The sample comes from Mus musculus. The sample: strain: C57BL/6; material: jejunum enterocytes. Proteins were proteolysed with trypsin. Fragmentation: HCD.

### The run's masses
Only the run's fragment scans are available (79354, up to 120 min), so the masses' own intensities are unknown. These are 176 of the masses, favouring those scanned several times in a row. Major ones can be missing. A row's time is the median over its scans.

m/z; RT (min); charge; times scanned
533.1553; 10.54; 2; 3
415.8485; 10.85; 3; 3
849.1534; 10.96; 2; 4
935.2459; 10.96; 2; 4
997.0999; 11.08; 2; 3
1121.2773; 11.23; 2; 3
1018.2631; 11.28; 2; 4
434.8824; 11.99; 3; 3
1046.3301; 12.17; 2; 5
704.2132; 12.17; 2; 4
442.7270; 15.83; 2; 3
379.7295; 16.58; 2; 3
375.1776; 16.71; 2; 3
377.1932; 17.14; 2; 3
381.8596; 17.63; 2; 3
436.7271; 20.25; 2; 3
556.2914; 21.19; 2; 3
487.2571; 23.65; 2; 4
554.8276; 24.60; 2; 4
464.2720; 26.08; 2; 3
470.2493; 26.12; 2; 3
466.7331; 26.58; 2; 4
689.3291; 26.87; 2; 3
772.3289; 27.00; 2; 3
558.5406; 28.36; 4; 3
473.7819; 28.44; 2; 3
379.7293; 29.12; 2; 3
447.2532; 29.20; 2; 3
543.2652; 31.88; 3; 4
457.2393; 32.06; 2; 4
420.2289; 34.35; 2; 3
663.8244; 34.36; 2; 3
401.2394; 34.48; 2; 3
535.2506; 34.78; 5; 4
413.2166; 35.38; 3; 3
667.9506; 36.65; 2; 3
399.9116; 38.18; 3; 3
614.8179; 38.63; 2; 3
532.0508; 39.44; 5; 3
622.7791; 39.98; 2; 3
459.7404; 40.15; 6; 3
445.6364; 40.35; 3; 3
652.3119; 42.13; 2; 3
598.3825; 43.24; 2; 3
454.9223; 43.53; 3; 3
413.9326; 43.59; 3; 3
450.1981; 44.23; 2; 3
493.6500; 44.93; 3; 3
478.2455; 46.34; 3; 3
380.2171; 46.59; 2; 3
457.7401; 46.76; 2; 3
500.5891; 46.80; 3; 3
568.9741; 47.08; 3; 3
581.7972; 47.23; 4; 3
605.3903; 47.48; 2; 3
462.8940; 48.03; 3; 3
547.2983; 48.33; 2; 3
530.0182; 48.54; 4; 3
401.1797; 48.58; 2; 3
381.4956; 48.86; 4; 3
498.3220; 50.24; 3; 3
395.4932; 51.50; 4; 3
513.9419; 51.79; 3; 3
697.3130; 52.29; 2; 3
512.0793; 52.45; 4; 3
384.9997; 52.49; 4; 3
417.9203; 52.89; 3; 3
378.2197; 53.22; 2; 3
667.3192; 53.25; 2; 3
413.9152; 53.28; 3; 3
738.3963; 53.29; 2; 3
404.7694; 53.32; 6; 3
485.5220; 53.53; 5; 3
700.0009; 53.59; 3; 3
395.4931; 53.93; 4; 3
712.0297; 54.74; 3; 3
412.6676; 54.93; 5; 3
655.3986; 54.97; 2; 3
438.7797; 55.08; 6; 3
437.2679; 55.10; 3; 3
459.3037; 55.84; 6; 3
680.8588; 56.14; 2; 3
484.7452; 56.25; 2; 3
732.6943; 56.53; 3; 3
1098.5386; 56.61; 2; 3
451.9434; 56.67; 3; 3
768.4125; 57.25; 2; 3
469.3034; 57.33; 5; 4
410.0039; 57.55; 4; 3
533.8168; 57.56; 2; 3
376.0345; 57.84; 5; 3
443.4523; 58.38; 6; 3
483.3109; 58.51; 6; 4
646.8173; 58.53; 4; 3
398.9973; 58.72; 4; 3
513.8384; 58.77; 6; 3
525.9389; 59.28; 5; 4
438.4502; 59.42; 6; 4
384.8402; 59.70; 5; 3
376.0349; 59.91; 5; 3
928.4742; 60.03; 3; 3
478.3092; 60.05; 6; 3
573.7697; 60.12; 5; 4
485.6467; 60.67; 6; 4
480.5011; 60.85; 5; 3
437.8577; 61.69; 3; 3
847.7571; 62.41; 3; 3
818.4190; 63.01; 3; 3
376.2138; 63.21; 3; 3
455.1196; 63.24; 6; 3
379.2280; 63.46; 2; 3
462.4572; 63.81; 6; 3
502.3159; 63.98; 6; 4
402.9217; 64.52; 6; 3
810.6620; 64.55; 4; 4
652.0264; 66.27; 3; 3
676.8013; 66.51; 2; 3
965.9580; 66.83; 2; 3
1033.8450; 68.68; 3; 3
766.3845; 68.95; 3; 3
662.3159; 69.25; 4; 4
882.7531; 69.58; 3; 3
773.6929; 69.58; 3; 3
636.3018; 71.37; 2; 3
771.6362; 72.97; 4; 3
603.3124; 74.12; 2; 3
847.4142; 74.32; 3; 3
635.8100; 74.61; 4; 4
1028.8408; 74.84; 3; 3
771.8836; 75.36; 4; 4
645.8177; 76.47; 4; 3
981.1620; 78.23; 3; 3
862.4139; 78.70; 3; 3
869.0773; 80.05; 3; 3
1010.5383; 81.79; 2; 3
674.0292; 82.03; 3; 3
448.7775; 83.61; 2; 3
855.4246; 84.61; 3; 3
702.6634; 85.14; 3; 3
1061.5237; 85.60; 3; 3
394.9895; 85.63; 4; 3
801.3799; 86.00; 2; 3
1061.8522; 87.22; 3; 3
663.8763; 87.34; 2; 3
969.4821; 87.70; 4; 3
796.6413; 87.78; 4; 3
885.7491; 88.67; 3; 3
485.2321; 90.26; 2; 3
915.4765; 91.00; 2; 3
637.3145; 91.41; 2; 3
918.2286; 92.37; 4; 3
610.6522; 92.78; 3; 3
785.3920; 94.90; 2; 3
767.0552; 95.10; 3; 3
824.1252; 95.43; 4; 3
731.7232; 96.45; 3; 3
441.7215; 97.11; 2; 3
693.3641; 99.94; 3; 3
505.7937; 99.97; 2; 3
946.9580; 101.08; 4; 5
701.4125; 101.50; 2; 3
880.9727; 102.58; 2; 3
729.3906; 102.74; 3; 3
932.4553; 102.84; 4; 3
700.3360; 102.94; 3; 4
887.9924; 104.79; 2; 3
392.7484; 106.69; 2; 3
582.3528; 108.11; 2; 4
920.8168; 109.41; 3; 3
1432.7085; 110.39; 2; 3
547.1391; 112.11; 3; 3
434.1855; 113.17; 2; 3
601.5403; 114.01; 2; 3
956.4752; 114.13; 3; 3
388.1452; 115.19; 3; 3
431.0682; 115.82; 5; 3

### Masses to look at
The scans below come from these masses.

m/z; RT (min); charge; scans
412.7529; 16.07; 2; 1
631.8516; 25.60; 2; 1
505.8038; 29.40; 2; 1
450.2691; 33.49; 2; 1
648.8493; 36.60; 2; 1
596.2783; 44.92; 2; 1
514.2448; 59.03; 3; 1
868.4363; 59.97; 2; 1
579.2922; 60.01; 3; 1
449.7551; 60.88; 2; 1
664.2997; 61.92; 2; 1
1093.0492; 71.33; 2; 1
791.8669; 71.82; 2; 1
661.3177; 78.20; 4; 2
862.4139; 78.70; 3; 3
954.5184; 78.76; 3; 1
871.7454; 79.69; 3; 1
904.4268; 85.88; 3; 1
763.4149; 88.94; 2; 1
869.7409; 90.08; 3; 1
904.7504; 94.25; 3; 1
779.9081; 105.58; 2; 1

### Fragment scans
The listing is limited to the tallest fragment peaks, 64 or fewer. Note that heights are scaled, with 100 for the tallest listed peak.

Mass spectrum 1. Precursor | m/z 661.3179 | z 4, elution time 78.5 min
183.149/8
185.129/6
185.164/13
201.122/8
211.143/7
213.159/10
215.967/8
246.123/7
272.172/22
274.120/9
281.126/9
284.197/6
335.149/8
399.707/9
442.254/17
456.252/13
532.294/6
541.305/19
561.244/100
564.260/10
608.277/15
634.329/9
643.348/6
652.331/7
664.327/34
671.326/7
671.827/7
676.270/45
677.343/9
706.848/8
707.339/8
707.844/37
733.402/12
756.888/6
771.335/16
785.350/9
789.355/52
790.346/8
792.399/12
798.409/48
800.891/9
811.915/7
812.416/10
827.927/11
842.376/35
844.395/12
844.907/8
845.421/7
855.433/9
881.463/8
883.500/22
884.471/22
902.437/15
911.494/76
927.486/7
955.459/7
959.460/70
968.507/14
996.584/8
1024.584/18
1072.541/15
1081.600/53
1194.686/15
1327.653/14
Peptide call: AH(+57.02)DGGIYAISWSPDSTHLLSASGDK - 15% / AHD(+57.02)GGIYAISWSPDSTHLLSASGDK - 10% / (+57.02)-AHDGGIYAISWSPDSTHLLSASGDK - 10% / none of these - 65%
The doubt is over which residue is modified.
Fragment matches (first sequence): 274.120 y6-NH3++, 564.260 y6, 608.277 b6, 664.327 y13++, 677.343 y7, 707.844 y14++, 771.335 b7, 842.376 b8, 844.395 y16++, 927.486 y9, 955.459 b9, 1327.653 y13

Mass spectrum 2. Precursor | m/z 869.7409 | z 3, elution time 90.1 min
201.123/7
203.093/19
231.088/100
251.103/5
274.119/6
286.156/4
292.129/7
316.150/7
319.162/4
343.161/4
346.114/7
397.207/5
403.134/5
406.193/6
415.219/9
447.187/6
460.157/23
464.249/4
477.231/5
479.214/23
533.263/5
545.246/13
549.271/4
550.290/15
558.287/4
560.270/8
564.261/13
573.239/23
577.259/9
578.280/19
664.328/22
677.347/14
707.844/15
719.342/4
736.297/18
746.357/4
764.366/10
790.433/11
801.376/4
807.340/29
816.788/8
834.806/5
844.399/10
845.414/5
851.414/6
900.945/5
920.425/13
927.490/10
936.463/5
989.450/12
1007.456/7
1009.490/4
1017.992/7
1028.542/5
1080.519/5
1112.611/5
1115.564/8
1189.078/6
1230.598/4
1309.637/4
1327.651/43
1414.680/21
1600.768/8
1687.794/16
Peptide call: unassigned

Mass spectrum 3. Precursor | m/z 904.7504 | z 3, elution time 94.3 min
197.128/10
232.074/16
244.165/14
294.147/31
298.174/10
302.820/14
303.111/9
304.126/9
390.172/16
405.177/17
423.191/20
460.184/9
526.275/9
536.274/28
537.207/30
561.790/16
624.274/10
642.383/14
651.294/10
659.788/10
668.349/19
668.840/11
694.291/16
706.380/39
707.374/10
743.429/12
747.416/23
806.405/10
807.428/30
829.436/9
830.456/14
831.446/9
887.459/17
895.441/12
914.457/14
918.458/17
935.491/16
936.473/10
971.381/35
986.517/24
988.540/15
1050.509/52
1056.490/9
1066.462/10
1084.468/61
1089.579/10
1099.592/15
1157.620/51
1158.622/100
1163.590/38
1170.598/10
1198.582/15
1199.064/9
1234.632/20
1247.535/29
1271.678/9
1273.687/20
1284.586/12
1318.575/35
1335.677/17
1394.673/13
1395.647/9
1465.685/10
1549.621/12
Peptide call: TATN(+0.98)GHC(+57.02)IDIYAC(+57.02)ALDQTGLLEM(+15.99)K - 90%
Fragment matches: 232.074 internal-AC(+57.02), 294.147 y2, 303.111 internal-AC(+57.02)A, 405.177 y3-H2O, 423.191 y3, 460.184 internal-C(+57.02)ALD, 536.274 y4, 624.274 b11++, 642.383 y6-CH4SO, 659.788 b12++, 706.380 y6, 743.429 y7-CH4SO, 807.428 y7, 918.458 y8-NH3, 935.491 y8, 971.381 b9, 986.517 y9-CH4SO, 1050.509 y9, 1056.490 y18-H2O++, 1066.462 b10-H2O, 1084.468 b10, 1099.592 y10-CH4SO, 1163.590 y10, 1234.632 y11, 1247.535 b11, 1318.575 b12, 1394.673 y12, 1465.685 y13, 1549.621 b14

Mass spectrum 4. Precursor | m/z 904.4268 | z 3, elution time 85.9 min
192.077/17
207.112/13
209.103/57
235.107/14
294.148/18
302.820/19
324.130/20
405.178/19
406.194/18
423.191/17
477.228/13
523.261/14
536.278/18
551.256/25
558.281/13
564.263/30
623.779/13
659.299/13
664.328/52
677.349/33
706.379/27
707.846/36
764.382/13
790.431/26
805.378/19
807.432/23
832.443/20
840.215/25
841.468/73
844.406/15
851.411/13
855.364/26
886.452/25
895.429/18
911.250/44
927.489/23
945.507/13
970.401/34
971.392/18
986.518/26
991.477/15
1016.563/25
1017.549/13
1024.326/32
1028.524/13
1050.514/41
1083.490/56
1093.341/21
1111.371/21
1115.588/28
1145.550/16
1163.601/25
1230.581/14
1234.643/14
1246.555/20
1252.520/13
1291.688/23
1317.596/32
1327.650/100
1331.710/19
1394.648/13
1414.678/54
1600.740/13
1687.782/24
Against scan 3, the neutral mass is about 0.97 Da lighter. Shared peaks include scan 3's y3, y4, y6, y7, y9, y10, y11 and y12. Moved by the same mass, divided by the ion's charge: that scan's b9 to 970.401, b10 to 1083.490, b11 to 1246.555, b11++ to 623.779, b12 to 1317.596.
Peptide call: TATNGHC(+57.02)IDIYAC(+57.02)ALDQTGLLEM(+15.99)K - 90%
Fragment matches: 294.148 y2, 405.178 y3-H2O, 423.191 y3, 536.278 y4, 623.779 b11++, 659.299 b12++, 706.379 y6, 807.432 y7, 970.401 b9, 986.518 y9-CH4SO, 1050.514 y9, 1083.490 b10, 1163.601 y10, 1234.643 y11, 1246.555 b11, 1317.596 b12, 1394.648 y12

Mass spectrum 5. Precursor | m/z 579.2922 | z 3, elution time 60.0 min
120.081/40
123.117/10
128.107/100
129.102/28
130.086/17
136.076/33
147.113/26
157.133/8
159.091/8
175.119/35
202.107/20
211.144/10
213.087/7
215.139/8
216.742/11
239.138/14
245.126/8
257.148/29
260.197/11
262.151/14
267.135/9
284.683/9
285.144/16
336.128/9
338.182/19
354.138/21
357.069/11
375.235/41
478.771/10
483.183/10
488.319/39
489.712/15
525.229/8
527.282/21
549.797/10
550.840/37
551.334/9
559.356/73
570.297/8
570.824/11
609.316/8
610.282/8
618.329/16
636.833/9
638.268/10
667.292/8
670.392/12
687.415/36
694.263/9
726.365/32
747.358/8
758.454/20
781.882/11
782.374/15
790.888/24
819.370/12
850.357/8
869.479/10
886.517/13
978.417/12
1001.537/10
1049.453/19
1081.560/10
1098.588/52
Peptide call: (+42.01)-LESEHPDQAQAILSR - 75% / none of these - 25%
Fragment matches: 128.107 a1, 175.119 y1, 213.087 internal-PD, 245.126 y2-NH3, 257.148 a2, 262.151 y2, 267.135 b2-H2O, 285.144 b2, 336.128 internal-SEH-H2O, 354.138 internal-SEH, 375.235 y3, 483.183 internal-ESEH, 488.319 y4, 489.712 b8++, 525.229 b9++, 549.797 y10++, 559.356 y5, 618.329 y11++, 670.392 y6-NH3, 687.415 y6, 726.365 y13++, 758.454 y7, 781.882 y14-H2O++, 782.374 y14-NH3++, 790.888 y14++, 850.357 b7, 869.479 y8-NH3, 886.517 y8, 978.417 b8, 1001.537 y9, 1049.453 b9, 1081.560 y10-NH3, 1098.588 y10

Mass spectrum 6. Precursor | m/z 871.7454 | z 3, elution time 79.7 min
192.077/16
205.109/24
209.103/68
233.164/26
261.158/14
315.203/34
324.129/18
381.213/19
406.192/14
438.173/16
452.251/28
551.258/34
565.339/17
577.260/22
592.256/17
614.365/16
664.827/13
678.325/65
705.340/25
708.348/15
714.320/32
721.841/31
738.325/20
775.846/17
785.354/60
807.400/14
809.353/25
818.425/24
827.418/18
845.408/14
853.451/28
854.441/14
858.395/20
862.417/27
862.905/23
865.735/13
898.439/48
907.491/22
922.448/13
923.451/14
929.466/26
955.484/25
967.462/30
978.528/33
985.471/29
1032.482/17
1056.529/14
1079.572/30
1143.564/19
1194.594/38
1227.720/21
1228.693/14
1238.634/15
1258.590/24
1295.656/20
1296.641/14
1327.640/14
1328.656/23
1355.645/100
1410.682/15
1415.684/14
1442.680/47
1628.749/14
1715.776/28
Peptide call: AHDGGIYAISWSPDSTHLLS(+27.99)ASGDK - 85% / none of these - 15%
Fragment matches: 209.103 b2, 324.129 b3, 406.192 y4, 438.173 b5, 551.258 b6, 592.256 y6, 678.325 b13++, 705.340 y7, 714.320 b7, 721.841 y14++, 785.354 b8, 818.425 y8, 858.395 y16++, 865.735 prec-H2O+++, 898.439 b9, 955.484 y9, 967.462 b10-H2O, 985.471 b10, 1056.529 y10, 1143.564 y11, 1258.590 b12, 1327.640 a13, 1355.645 b13, 1442.680 y14, 1628.749 y15, 1715.776 y16

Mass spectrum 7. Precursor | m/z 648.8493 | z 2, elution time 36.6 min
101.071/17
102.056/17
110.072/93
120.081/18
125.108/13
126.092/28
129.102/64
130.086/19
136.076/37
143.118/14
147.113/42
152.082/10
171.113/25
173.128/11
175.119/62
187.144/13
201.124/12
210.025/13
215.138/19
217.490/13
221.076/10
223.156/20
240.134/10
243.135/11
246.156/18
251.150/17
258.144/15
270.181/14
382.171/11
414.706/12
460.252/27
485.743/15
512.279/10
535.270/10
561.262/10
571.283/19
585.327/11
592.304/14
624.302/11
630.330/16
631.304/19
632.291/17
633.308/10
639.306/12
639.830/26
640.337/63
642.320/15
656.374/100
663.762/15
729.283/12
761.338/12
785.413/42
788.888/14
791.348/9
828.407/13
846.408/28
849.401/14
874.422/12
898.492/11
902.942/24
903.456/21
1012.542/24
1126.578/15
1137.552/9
Peptide call: (+42.01)-KNNLEPVPSTR - 85% / none of these - 15%
Fragment matches: 102.056 Imm-E, 143.118 a1, 171.113 b1, 175.119 y1, 382.171 b3-NH3, 460.252 y4, 512.279 b4, 624.302 b5-NH3, 640.337 prec-NH3++, 656.374 y6, 785.413 y7, 898.492 y8, 1012.542 y9, 1126.578 y10

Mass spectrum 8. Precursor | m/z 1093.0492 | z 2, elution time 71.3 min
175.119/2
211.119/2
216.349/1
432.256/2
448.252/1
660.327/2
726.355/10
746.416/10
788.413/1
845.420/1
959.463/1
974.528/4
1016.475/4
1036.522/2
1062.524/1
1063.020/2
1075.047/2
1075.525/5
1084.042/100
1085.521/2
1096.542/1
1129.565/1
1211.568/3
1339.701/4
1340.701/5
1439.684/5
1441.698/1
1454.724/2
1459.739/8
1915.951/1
Peptide call: GQILTM(+15.99)AN(+0.98)PIIGNGGAPDTTAR - 80% / none of these - 20%
Fragment matches: 175.119 y1, 448.252 y4, 660.327 b6, 845.420 y9, 959.463 y10, 1016.475 y11, 1084.042 prec-H2O++, 1129.565 y12, 1339.701 y14, 1340.701 b13, 1454.724 b15

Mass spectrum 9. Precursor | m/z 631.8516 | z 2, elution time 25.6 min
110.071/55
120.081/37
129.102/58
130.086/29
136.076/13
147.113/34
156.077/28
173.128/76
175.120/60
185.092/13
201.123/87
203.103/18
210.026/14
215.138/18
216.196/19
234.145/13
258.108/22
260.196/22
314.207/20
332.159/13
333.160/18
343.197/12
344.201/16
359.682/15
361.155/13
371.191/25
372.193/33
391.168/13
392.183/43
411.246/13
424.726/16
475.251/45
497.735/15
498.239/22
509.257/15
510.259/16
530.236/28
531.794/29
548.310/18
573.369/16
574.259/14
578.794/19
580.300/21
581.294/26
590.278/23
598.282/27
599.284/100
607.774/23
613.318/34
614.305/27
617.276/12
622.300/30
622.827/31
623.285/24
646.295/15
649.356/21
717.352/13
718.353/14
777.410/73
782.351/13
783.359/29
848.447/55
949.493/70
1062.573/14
Peptide call: SLLTAGATHHVR - 99%
Fragment matches: 110.071 Imm-H, 173.128 a2, 175.120 y1, 201.123 b2, 314.207 b3, 343.197 internal-LTAG, 411.246 y3, 424.726 y8++, 475.251 y9++, 531.794 y10++, 548.310 y4, 649.356 y5, 777.410 y7, 848.447 y8, 949.493 y9, 1062.573 y10

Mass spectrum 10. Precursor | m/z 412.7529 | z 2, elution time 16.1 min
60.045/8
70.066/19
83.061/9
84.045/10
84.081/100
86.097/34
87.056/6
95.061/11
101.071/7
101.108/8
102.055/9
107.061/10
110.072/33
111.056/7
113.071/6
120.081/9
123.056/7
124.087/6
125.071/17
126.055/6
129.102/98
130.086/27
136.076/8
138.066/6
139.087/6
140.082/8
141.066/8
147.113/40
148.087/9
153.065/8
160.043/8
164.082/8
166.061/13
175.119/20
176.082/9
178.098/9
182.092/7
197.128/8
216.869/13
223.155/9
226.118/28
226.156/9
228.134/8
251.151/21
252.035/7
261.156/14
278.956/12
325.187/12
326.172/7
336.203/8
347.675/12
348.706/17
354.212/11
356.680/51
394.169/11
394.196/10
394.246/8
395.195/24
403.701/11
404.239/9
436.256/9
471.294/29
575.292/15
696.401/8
Peptide call: KPQPLNK - 95%
Fragment matches: 70.066 Imm-P, 84.045 Imm-Q-NH3, 84.081 Imm-K-NH3, 86.097 Imm-L/I, 87.056 Imm-N, 101.071 Imm-Q, 101.108 a1, 129.102 y1-H2O, 130.086 y1-NH3, 147.113 y1, 226.156 b2, 261.156 y2, 325.187 internal-PLN, 336.203 b3-H2O, 348.706 y6++, 354.212 b3, 404.239 prec-NH3++, 436.256 internal-PQPL, 471.294 y4, 696.401 y6

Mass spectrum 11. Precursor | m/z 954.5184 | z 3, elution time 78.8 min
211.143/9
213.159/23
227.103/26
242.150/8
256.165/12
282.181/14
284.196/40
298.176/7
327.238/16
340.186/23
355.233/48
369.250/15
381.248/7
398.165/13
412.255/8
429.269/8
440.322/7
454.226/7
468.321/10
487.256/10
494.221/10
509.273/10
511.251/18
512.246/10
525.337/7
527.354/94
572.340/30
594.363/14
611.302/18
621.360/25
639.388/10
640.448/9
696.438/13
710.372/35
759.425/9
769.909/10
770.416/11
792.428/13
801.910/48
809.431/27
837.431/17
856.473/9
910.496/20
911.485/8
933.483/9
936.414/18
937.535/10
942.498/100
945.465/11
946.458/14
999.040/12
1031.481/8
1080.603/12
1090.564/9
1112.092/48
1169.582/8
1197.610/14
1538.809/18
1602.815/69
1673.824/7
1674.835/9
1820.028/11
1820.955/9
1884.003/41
Peptide call: LVAAIGNPEIPLAPGSGTINM(+15.99)EKPQSIK - 90%
Fragment matches: 211.143 internal-IP, 213.159 b2, 227.103 internal-PE, 242.150 internal-VAA, 256.165 internal-AAI, 282.181 internal-PLA, 284.196 b3, 327.238 a4, 340.186 internal-PEI, 355.233 b4, 398.165 internal-GNPE, 440.322 a5, 454.226 internal-NPEI, 468.321 b5, 525.337 b6, 572.340 y5, 621.360 internal-PEIPLA, 639.388 b7, 769.909 y15-CH4SO++, 770.416 y15-CH4SO++ M+1, 801.910 y15++, 837.431 y16++, 910.496 y18-CH4SO++, 933.483 y18-H2O++, 942.498 y18++, 999.040 y19++, 1090.564 y9, 1112.092 y21++, 1197.610 y23++, 1538.809 y15-CH4SO, 1602.815 y15, 1884.003 y18

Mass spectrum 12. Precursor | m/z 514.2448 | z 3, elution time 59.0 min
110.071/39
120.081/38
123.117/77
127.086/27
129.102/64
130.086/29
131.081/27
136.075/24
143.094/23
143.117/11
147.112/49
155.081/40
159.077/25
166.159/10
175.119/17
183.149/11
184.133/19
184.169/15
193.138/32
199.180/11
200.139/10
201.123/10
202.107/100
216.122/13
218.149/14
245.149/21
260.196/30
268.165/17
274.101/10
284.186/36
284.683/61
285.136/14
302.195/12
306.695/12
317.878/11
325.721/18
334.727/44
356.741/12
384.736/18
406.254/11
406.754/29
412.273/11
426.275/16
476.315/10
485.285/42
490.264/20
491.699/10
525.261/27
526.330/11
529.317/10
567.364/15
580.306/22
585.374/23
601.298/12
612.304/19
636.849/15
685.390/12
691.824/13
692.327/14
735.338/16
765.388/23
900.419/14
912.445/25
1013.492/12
Peptide call: ASDAFHFFQSGQAK - 99%
Fragment matches: 110.071 Imm-H, 120.081 Imm-F, 129.102 y1-H2O, 130.086 y1-NH3, 131.081 a2, 147.112 y1, 159.077 b2, 200.139 y2-H2O, 201.123 y2-NH3, 218.149 y2, 274.101 b3, 490.264 y5, 525.261 y9++, 601.298 y6-NH3, 691.824 y12++, 692.327 y12++ M+1, 735.338 y13++, 765.388 y7, 912.445 y8

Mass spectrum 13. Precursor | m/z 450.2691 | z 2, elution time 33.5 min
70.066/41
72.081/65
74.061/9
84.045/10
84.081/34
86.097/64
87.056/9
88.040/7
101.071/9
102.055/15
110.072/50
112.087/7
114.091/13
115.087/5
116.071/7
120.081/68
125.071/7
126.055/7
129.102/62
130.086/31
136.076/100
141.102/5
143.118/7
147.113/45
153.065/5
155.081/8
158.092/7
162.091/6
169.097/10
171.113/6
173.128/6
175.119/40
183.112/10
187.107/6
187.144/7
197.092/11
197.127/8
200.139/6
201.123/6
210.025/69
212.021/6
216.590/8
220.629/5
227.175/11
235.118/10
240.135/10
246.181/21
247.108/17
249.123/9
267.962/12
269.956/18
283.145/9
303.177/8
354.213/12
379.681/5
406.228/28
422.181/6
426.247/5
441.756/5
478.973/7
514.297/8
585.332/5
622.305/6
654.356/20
Peptide call: unidentified

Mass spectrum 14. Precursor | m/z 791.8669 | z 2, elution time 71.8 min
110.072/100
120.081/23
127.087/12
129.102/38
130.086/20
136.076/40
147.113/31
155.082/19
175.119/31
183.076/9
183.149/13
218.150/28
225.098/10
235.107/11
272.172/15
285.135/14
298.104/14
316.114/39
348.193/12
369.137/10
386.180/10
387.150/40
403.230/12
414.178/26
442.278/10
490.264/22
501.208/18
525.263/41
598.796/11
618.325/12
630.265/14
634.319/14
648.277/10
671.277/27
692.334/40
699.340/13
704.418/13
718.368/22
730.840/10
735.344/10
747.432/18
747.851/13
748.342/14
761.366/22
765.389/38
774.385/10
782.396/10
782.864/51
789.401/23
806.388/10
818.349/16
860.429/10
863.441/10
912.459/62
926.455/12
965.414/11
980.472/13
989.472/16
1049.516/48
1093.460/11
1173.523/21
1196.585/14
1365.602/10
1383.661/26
Compared with scan 12, the neutral mass is about 42.01 Da heavier. The peaks in common include scan 12's y1, y2, y5, y7, y8, y9++ and y13++. Shifted by that mass: that scan's b3 to 316.114.
Peptide call: (+42.01)-ASDAFHFFQSGQAK - 90%
Fragment matches: 110.072 Imm-H, 120.081 Imm-F, 129.102 y1-H2O, 130.086 y1-NH3, 147.113 y1, 183.076 b2-H2O, 218.150 y2, 285.135 internal-FH, 298.104 b3-H2O, 316.114 b3, 369.137 b4-H2O, 387.150 b4, 403.230 y4, 490.264 y5, 525.263 y9++, 598.796 y10++, 618.325 y6, 634.319 y11++, 671.277 b6, 735.344 y13++, 765.389 y7, 782.864 prec-H2O++, 818.349 b7, 912.459 y8, 965.414 b8, 1049.516 y9, 1196.585 y10

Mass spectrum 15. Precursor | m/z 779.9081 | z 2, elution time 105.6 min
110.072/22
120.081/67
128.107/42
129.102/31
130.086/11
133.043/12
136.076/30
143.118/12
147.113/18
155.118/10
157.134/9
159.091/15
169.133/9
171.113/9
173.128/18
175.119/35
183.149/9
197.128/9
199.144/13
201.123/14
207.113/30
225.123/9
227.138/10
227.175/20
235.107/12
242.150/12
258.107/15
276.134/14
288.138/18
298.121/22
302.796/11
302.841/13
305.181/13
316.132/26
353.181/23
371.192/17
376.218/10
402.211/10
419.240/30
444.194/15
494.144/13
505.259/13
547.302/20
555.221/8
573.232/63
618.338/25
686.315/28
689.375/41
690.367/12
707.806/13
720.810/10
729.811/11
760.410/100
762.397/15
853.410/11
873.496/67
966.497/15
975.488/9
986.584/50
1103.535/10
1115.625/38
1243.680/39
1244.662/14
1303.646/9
Peptide call: (+42.01)-IC(+57.02)QELIAAAQPFR - 85% / none of these - 15%
Fragment matches: 120.081 Imm-F, 128.107 a1, 133.043 Imm-C(cam), 175.119 y1, 227.175 internal-LI, 258.107 internal-QE, 288.138 a2, 298.121 b2-H2O, 316.132 b2, 353.181 internal-QEL-H2O, 371.192 internal-QEL, 402.211 y3-NH3, 419.240 y3, 444.194 b3, 547.302 y4, 555.221 b4-H2O, 573.232 b4, 618.338 y5, 686.315 b5, 689.375 y6, 760.410 y7, 853.410 b7-NH3, 873.496 y8, 986.584 y9, 1115.625 y10, 1243.680 y11

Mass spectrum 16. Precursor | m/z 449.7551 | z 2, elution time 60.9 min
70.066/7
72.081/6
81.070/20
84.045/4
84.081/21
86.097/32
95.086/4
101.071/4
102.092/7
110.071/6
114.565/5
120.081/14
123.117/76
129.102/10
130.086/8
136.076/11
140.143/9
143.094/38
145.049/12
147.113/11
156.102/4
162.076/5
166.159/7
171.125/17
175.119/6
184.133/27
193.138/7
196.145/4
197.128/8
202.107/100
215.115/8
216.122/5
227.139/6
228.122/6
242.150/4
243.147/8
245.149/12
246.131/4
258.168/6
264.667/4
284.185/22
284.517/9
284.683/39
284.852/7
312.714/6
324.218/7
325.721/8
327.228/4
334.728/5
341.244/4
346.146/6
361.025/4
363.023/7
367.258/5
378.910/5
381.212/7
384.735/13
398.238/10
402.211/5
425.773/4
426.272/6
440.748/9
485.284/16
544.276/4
Peptide call: QLLYSFK - 90%
Fragment matches: 84.045 Imm-Q-NH3, 84.081 Imm-K-NH3, 86.097 Imm-L/I, 101.071 a1, 120.081 Imm-F, 129.102 y1-H2O, 130.086 y1-NH3, 136.076 Imm-Y, 147.113 y1, 242.150 b2, 381.212 y3, 440.748 prec-H2O++, 544.276 y4

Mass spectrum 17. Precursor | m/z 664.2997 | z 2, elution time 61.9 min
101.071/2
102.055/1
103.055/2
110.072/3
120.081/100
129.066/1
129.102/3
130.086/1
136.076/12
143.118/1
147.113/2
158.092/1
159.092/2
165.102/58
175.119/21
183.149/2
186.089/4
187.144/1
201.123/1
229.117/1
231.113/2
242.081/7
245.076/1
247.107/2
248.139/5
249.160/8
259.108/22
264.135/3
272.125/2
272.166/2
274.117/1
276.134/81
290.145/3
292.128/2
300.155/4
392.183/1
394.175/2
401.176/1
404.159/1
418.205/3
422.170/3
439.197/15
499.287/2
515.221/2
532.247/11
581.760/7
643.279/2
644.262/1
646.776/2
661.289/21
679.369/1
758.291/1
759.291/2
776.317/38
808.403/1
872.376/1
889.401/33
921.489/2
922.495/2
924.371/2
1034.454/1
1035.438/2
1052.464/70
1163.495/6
Peptide call: FQYIDENQDR - 99%
Fragment matches: 101.071 Imm-Q, 102.055 Imm-E, 120.081 Imm-F, 136.076 Imm-Y, 158.092 y1-NH3, 175.119 y1, 201.123 internal-ID-CO, 229.117 internal-ID, 245.076 internal-DE, 248.139 a2, 259.108 b2-NH3, 264.135 internal-QY-CO, 276.134 b2, 290.145 y2, 292.128 internal-QY, 392.183 internal-YID, 401.176 y3-NH3, 418.205 y3, 422.170 b3-NH3, 439.197 b3, 515.221 y4-NH3, 532.247 y4, 581.760 y9-H2O++, 643.279 y5-H2O, 644.262 y5-NH3, 661.289 y5, 759.291 y6-NH3, 776.317 y6, 872.376 y7-NH3, 889.401 y7, 1034.454 y8-H2O, 1035.438 y8-NH3, 1052.464 y8, 1163.495 y9-NH3

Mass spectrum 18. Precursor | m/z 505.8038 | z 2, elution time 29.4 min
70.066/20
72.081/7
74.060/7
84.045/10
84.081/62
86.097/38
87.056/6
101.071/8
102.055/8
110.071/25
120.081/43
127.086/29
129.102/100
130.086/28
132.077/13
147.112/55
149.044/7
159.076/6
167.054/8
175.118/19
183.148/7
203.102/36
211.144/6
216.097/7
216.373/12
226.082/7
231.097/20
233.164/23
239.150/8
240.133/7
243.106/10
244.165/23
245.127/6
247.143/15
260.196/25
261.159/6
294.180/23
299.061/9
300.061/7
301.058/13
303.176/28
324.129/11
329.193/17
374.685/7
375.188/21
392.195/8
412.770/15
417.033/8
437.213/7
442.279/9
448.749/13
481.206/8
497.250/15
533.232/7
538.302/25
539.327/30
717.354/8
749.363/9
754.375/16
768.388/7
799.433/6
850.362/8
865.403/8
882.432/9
Peptide call: GEHLVSIKK - 60% / none of these - 40%
Fragment matches: 72.081 Imm-V, 84.045 Imm-E-H2O, 84.081 Imm-K-NH3, 86.097 Imm-L/I, 102.055 Imm-E, 110.071 Imm-H, 129.102 y1-H2O, 130.086 y1-NH3, 147.112 y1, 159.076 a2, 324.129 b3, 412.770 y7++, 437.213 b4

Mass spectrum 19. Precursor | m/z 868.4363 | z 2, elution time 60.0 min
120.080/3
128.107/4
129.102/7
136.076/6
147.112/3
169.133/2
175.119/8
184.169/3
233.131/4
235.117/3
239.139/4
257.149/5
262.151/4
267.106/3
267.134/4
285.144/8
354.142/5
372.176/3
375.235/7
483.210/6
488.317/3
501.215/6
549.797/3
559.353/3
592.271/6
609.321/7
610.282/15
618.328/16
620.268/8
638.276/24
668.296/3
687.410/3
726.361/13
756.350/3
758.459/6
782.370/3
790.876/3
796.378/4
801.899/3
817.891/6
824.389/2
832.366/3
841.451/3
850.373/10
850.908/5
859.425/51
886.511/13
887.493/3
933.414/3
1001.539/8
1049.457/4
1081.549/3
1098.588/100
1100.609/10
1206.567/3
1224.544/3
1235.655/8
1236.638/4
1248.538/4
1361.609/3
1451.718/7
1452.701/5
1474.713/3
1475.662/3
Peptide call: (+42.01)-LESEHPDQAQAILSR - 85% / none of these - 15%
Fragment matches: 128.107 a1, 175.119 y1, 235.117 internal-HP, 257.149 a2, 262.151 y2, 267.106 internal-EH, 267.134 b2-H2O, 285.144 b2, 354.142 internal-SEH, 372.176 b3, 375.235 y3, 483.210 b4-H2O, 488.317 y4, 501.215 b4, 549.797 y10++, 559.353 y5, 609.321 y11-H2O++, 610.282 a5, 618.328 y11++, 620.268 b5-H2O, 638.276 b5, 687.410 y6, 726.361 y13++, 758.459 y7, 782.370 y14-NH3++, 790.876 y14++, 859.425 prec-H2O++, 886.511 y8, 1001.539 y9, 1049.457 b9, 1081.549 y10-NH3, 1098.588 y10, 1235.655 y11, 1248.538 b11, 1361.609 b12, 1451.718 y13, 1474.713 b13

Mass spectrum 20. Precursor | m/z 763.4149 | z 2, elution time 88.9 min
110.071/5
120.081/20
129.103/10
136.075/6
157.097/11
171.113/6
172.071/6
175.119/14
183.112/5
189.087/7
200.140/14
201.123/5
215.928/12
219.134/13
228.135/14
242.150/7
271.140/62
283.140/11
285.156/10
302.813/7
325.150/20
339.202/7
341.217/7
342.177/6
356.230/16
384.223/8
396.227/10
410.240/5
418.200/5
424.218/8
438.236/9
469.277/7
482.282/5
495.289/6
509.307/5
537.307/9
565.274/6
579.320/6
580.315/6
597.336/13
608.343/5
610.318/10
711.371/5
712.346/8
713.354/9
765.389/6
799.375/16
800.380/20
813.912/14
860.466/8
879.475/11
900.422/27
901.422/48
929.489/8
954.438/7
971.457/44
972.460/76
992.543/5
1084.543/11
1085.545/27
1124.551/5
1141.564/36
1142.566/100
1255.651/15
Peptide call: QVLQQPGQLVDTSL - 85% / none of these - 15%
Fragment matches: 200.140 a2, 201.123 y2-H2O, 219.134 y2, 228.135 b2, 341.217 b3, 469.277 b4, 579.320 b5-H2O, 580.315 b5-NH3, 597.336 b5, 879.475 b8, 929.489 y9, 992.543 b9

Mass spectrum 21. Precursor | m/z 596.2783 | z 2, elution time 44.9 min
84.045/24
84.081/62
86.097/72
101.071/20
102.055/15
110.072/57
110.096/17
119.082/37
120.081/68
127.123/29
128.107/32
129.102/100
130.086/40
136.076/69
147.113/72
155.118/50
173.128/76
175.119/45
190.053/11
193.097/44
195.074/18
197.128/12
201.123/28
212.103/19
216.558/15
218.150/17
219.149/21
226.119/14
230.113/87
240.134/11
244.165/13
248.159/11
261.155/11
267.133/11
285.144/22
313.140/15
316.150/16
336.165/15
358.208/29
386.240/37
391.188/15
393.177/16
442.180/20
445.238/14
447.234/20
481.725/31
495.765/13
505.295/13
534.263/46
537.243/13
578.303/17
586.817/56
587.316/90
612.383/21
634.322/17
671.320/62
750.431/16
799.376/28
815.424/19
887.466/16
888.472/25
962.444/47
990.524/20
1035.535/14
Peptide call: TQYQHSSGQR - 99%
Fragment matches: 84.045 Imm-Q-NH3, 101.071 Imm-Q, 110.072 Imm-H, 136.076 Imm-Y, 175.119 y1, 212.103 b2-H2O, 230.113 b2, 336.165 y6++, 391.188 y7-H2O++, 393.177 b3, 447.234 y4, 481.725 y8++, 534.263 y5, 537.243 y9-NH3++, 671.320 y6, 799.376 y7, 962.444 y8

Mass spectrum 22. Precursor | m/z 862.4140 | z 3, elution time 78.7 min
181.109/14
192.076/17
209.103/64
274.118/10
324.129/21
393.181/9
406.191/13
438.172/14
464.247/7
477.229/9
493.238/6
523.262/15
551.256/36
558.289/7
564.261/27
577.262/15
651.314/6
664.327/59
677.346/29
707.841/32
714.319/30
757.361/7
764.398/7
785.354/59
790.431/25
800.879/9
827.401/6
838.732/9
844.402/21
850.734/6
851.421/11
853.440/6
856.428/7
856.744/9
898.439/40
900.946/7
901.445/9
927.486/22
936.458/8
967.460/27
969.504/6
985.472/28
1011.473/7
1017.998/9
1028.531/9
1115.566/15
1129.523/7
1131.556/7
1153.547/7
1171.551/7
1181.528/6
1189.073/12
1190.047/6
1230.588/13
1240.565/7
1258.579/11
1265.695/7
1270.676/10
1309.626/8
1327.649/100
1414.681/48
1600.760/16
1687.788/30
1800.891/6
Relative to scan 6, the neutral mass is about 27.99 Da lighter. Recurring here: that scan's b5, b6, b7, b8, b9, b10, b12 and y4. Shifted by that mass: scan 6's y6 to 564.261, y7 to 677.346, y8 to 790.431, y9 to 927.486, y10 to 1028.531.
Peptide call: AHDGGIYAISWSPDSTHLLSASGDK - 99%
Fragment matches: 181.109 a2, 209.103 b2, 274.118 y6-NH3++, 324.129 b3, 393.181 b8++, 406.191 y4, 438.172 b5, 464.247 y9++, 477.229 y5, 493.238 b10++, 523.262 a6, 551.256 b6, 558.289 y11++, 564.261 y6, 664.327 y13++, 677.346 y7, 707.841 y14++, 714.319 b7, 757.361 a8, 785.354 b8, 790.431 y8, 800.879 y15++, 838.732 y24+++, 844.402 y16++, 856.744 prec-NH3+++, 898.439 b9, 900.946 y17++, 901.445 y17++ M+1, 927.486 y9, 936.458 y18++, 967.460 b10-H2O, 985.472 b10, 1017.998 y19++, 1028.531 y10, 1115.566 y11, 1131.556 y22++, 1153.547 b11-H2O, 1171.551 b11, 1189.073 y23++, 1230.588 y12, 1240.565 b12-H2O, 1258.579 b12, 1309.626 y13-H2O, 1327.649 y13, 1414.681 y14, 1600.760 y15, 1687.788 y16, 1800.891 y17

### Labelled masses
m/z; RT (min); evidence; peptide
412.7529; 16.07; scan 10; KPQPLNK
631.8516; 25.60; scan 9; SLLTAGATHHVR
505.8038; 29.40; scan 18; GEHLVSIKK (uncertain)
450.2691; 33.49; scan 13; unknown
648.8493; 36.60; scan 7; (+42.01)-KNNLEPVPSTR
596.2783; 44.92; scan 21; TQYQHSSGQR
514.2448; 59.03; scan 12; ASDAFHFFQSGQAK
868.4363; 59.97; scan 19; (+42.01)-LESEHPDQAQAILSR
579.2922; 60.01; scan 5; (+42.01)-LESEHPDQAQAILSR (uncertain)
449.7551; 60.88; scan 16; QLLYSFK
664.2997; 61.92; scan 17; FQYIDENQDR
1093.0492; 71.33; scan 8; GQILTM(+15.99)AN(+0.98)PIIGNGGAPDTTAR (uncertain)
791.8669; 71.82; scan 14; (+42.01)-ASDAFHFFQSGQAK
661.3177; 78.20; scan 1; AH(+57.02)DGGIYAISWSPDSTHLLSASGDK (only a guess)
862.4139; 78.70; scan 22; AHDGGIYAISWSPDSTHLLSASGDK
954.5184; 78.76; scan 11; LVAAIGNPEIPLAPGSGTINM(+15.99)EKPQSIK
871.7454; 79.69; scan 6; AHDGGIYAISWSPDSTHLLS(+27.99)ASGDK
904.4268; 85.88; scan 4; TATNGHC(+57.02)IDIYAC(+57.02)ALDQTGLLEM(+15.99)K
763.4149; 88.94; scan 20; QVLQQPGQLVDTSL
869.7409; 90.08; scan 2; unknown
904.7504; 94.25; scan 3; TATN(+0.98)GHC(+57.02)IDIYAC(+57.02)ALDQTGLLEM(+15.99)K
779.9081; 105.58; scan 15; (+42.01)-IC(+57.02)QELIAAAQPFR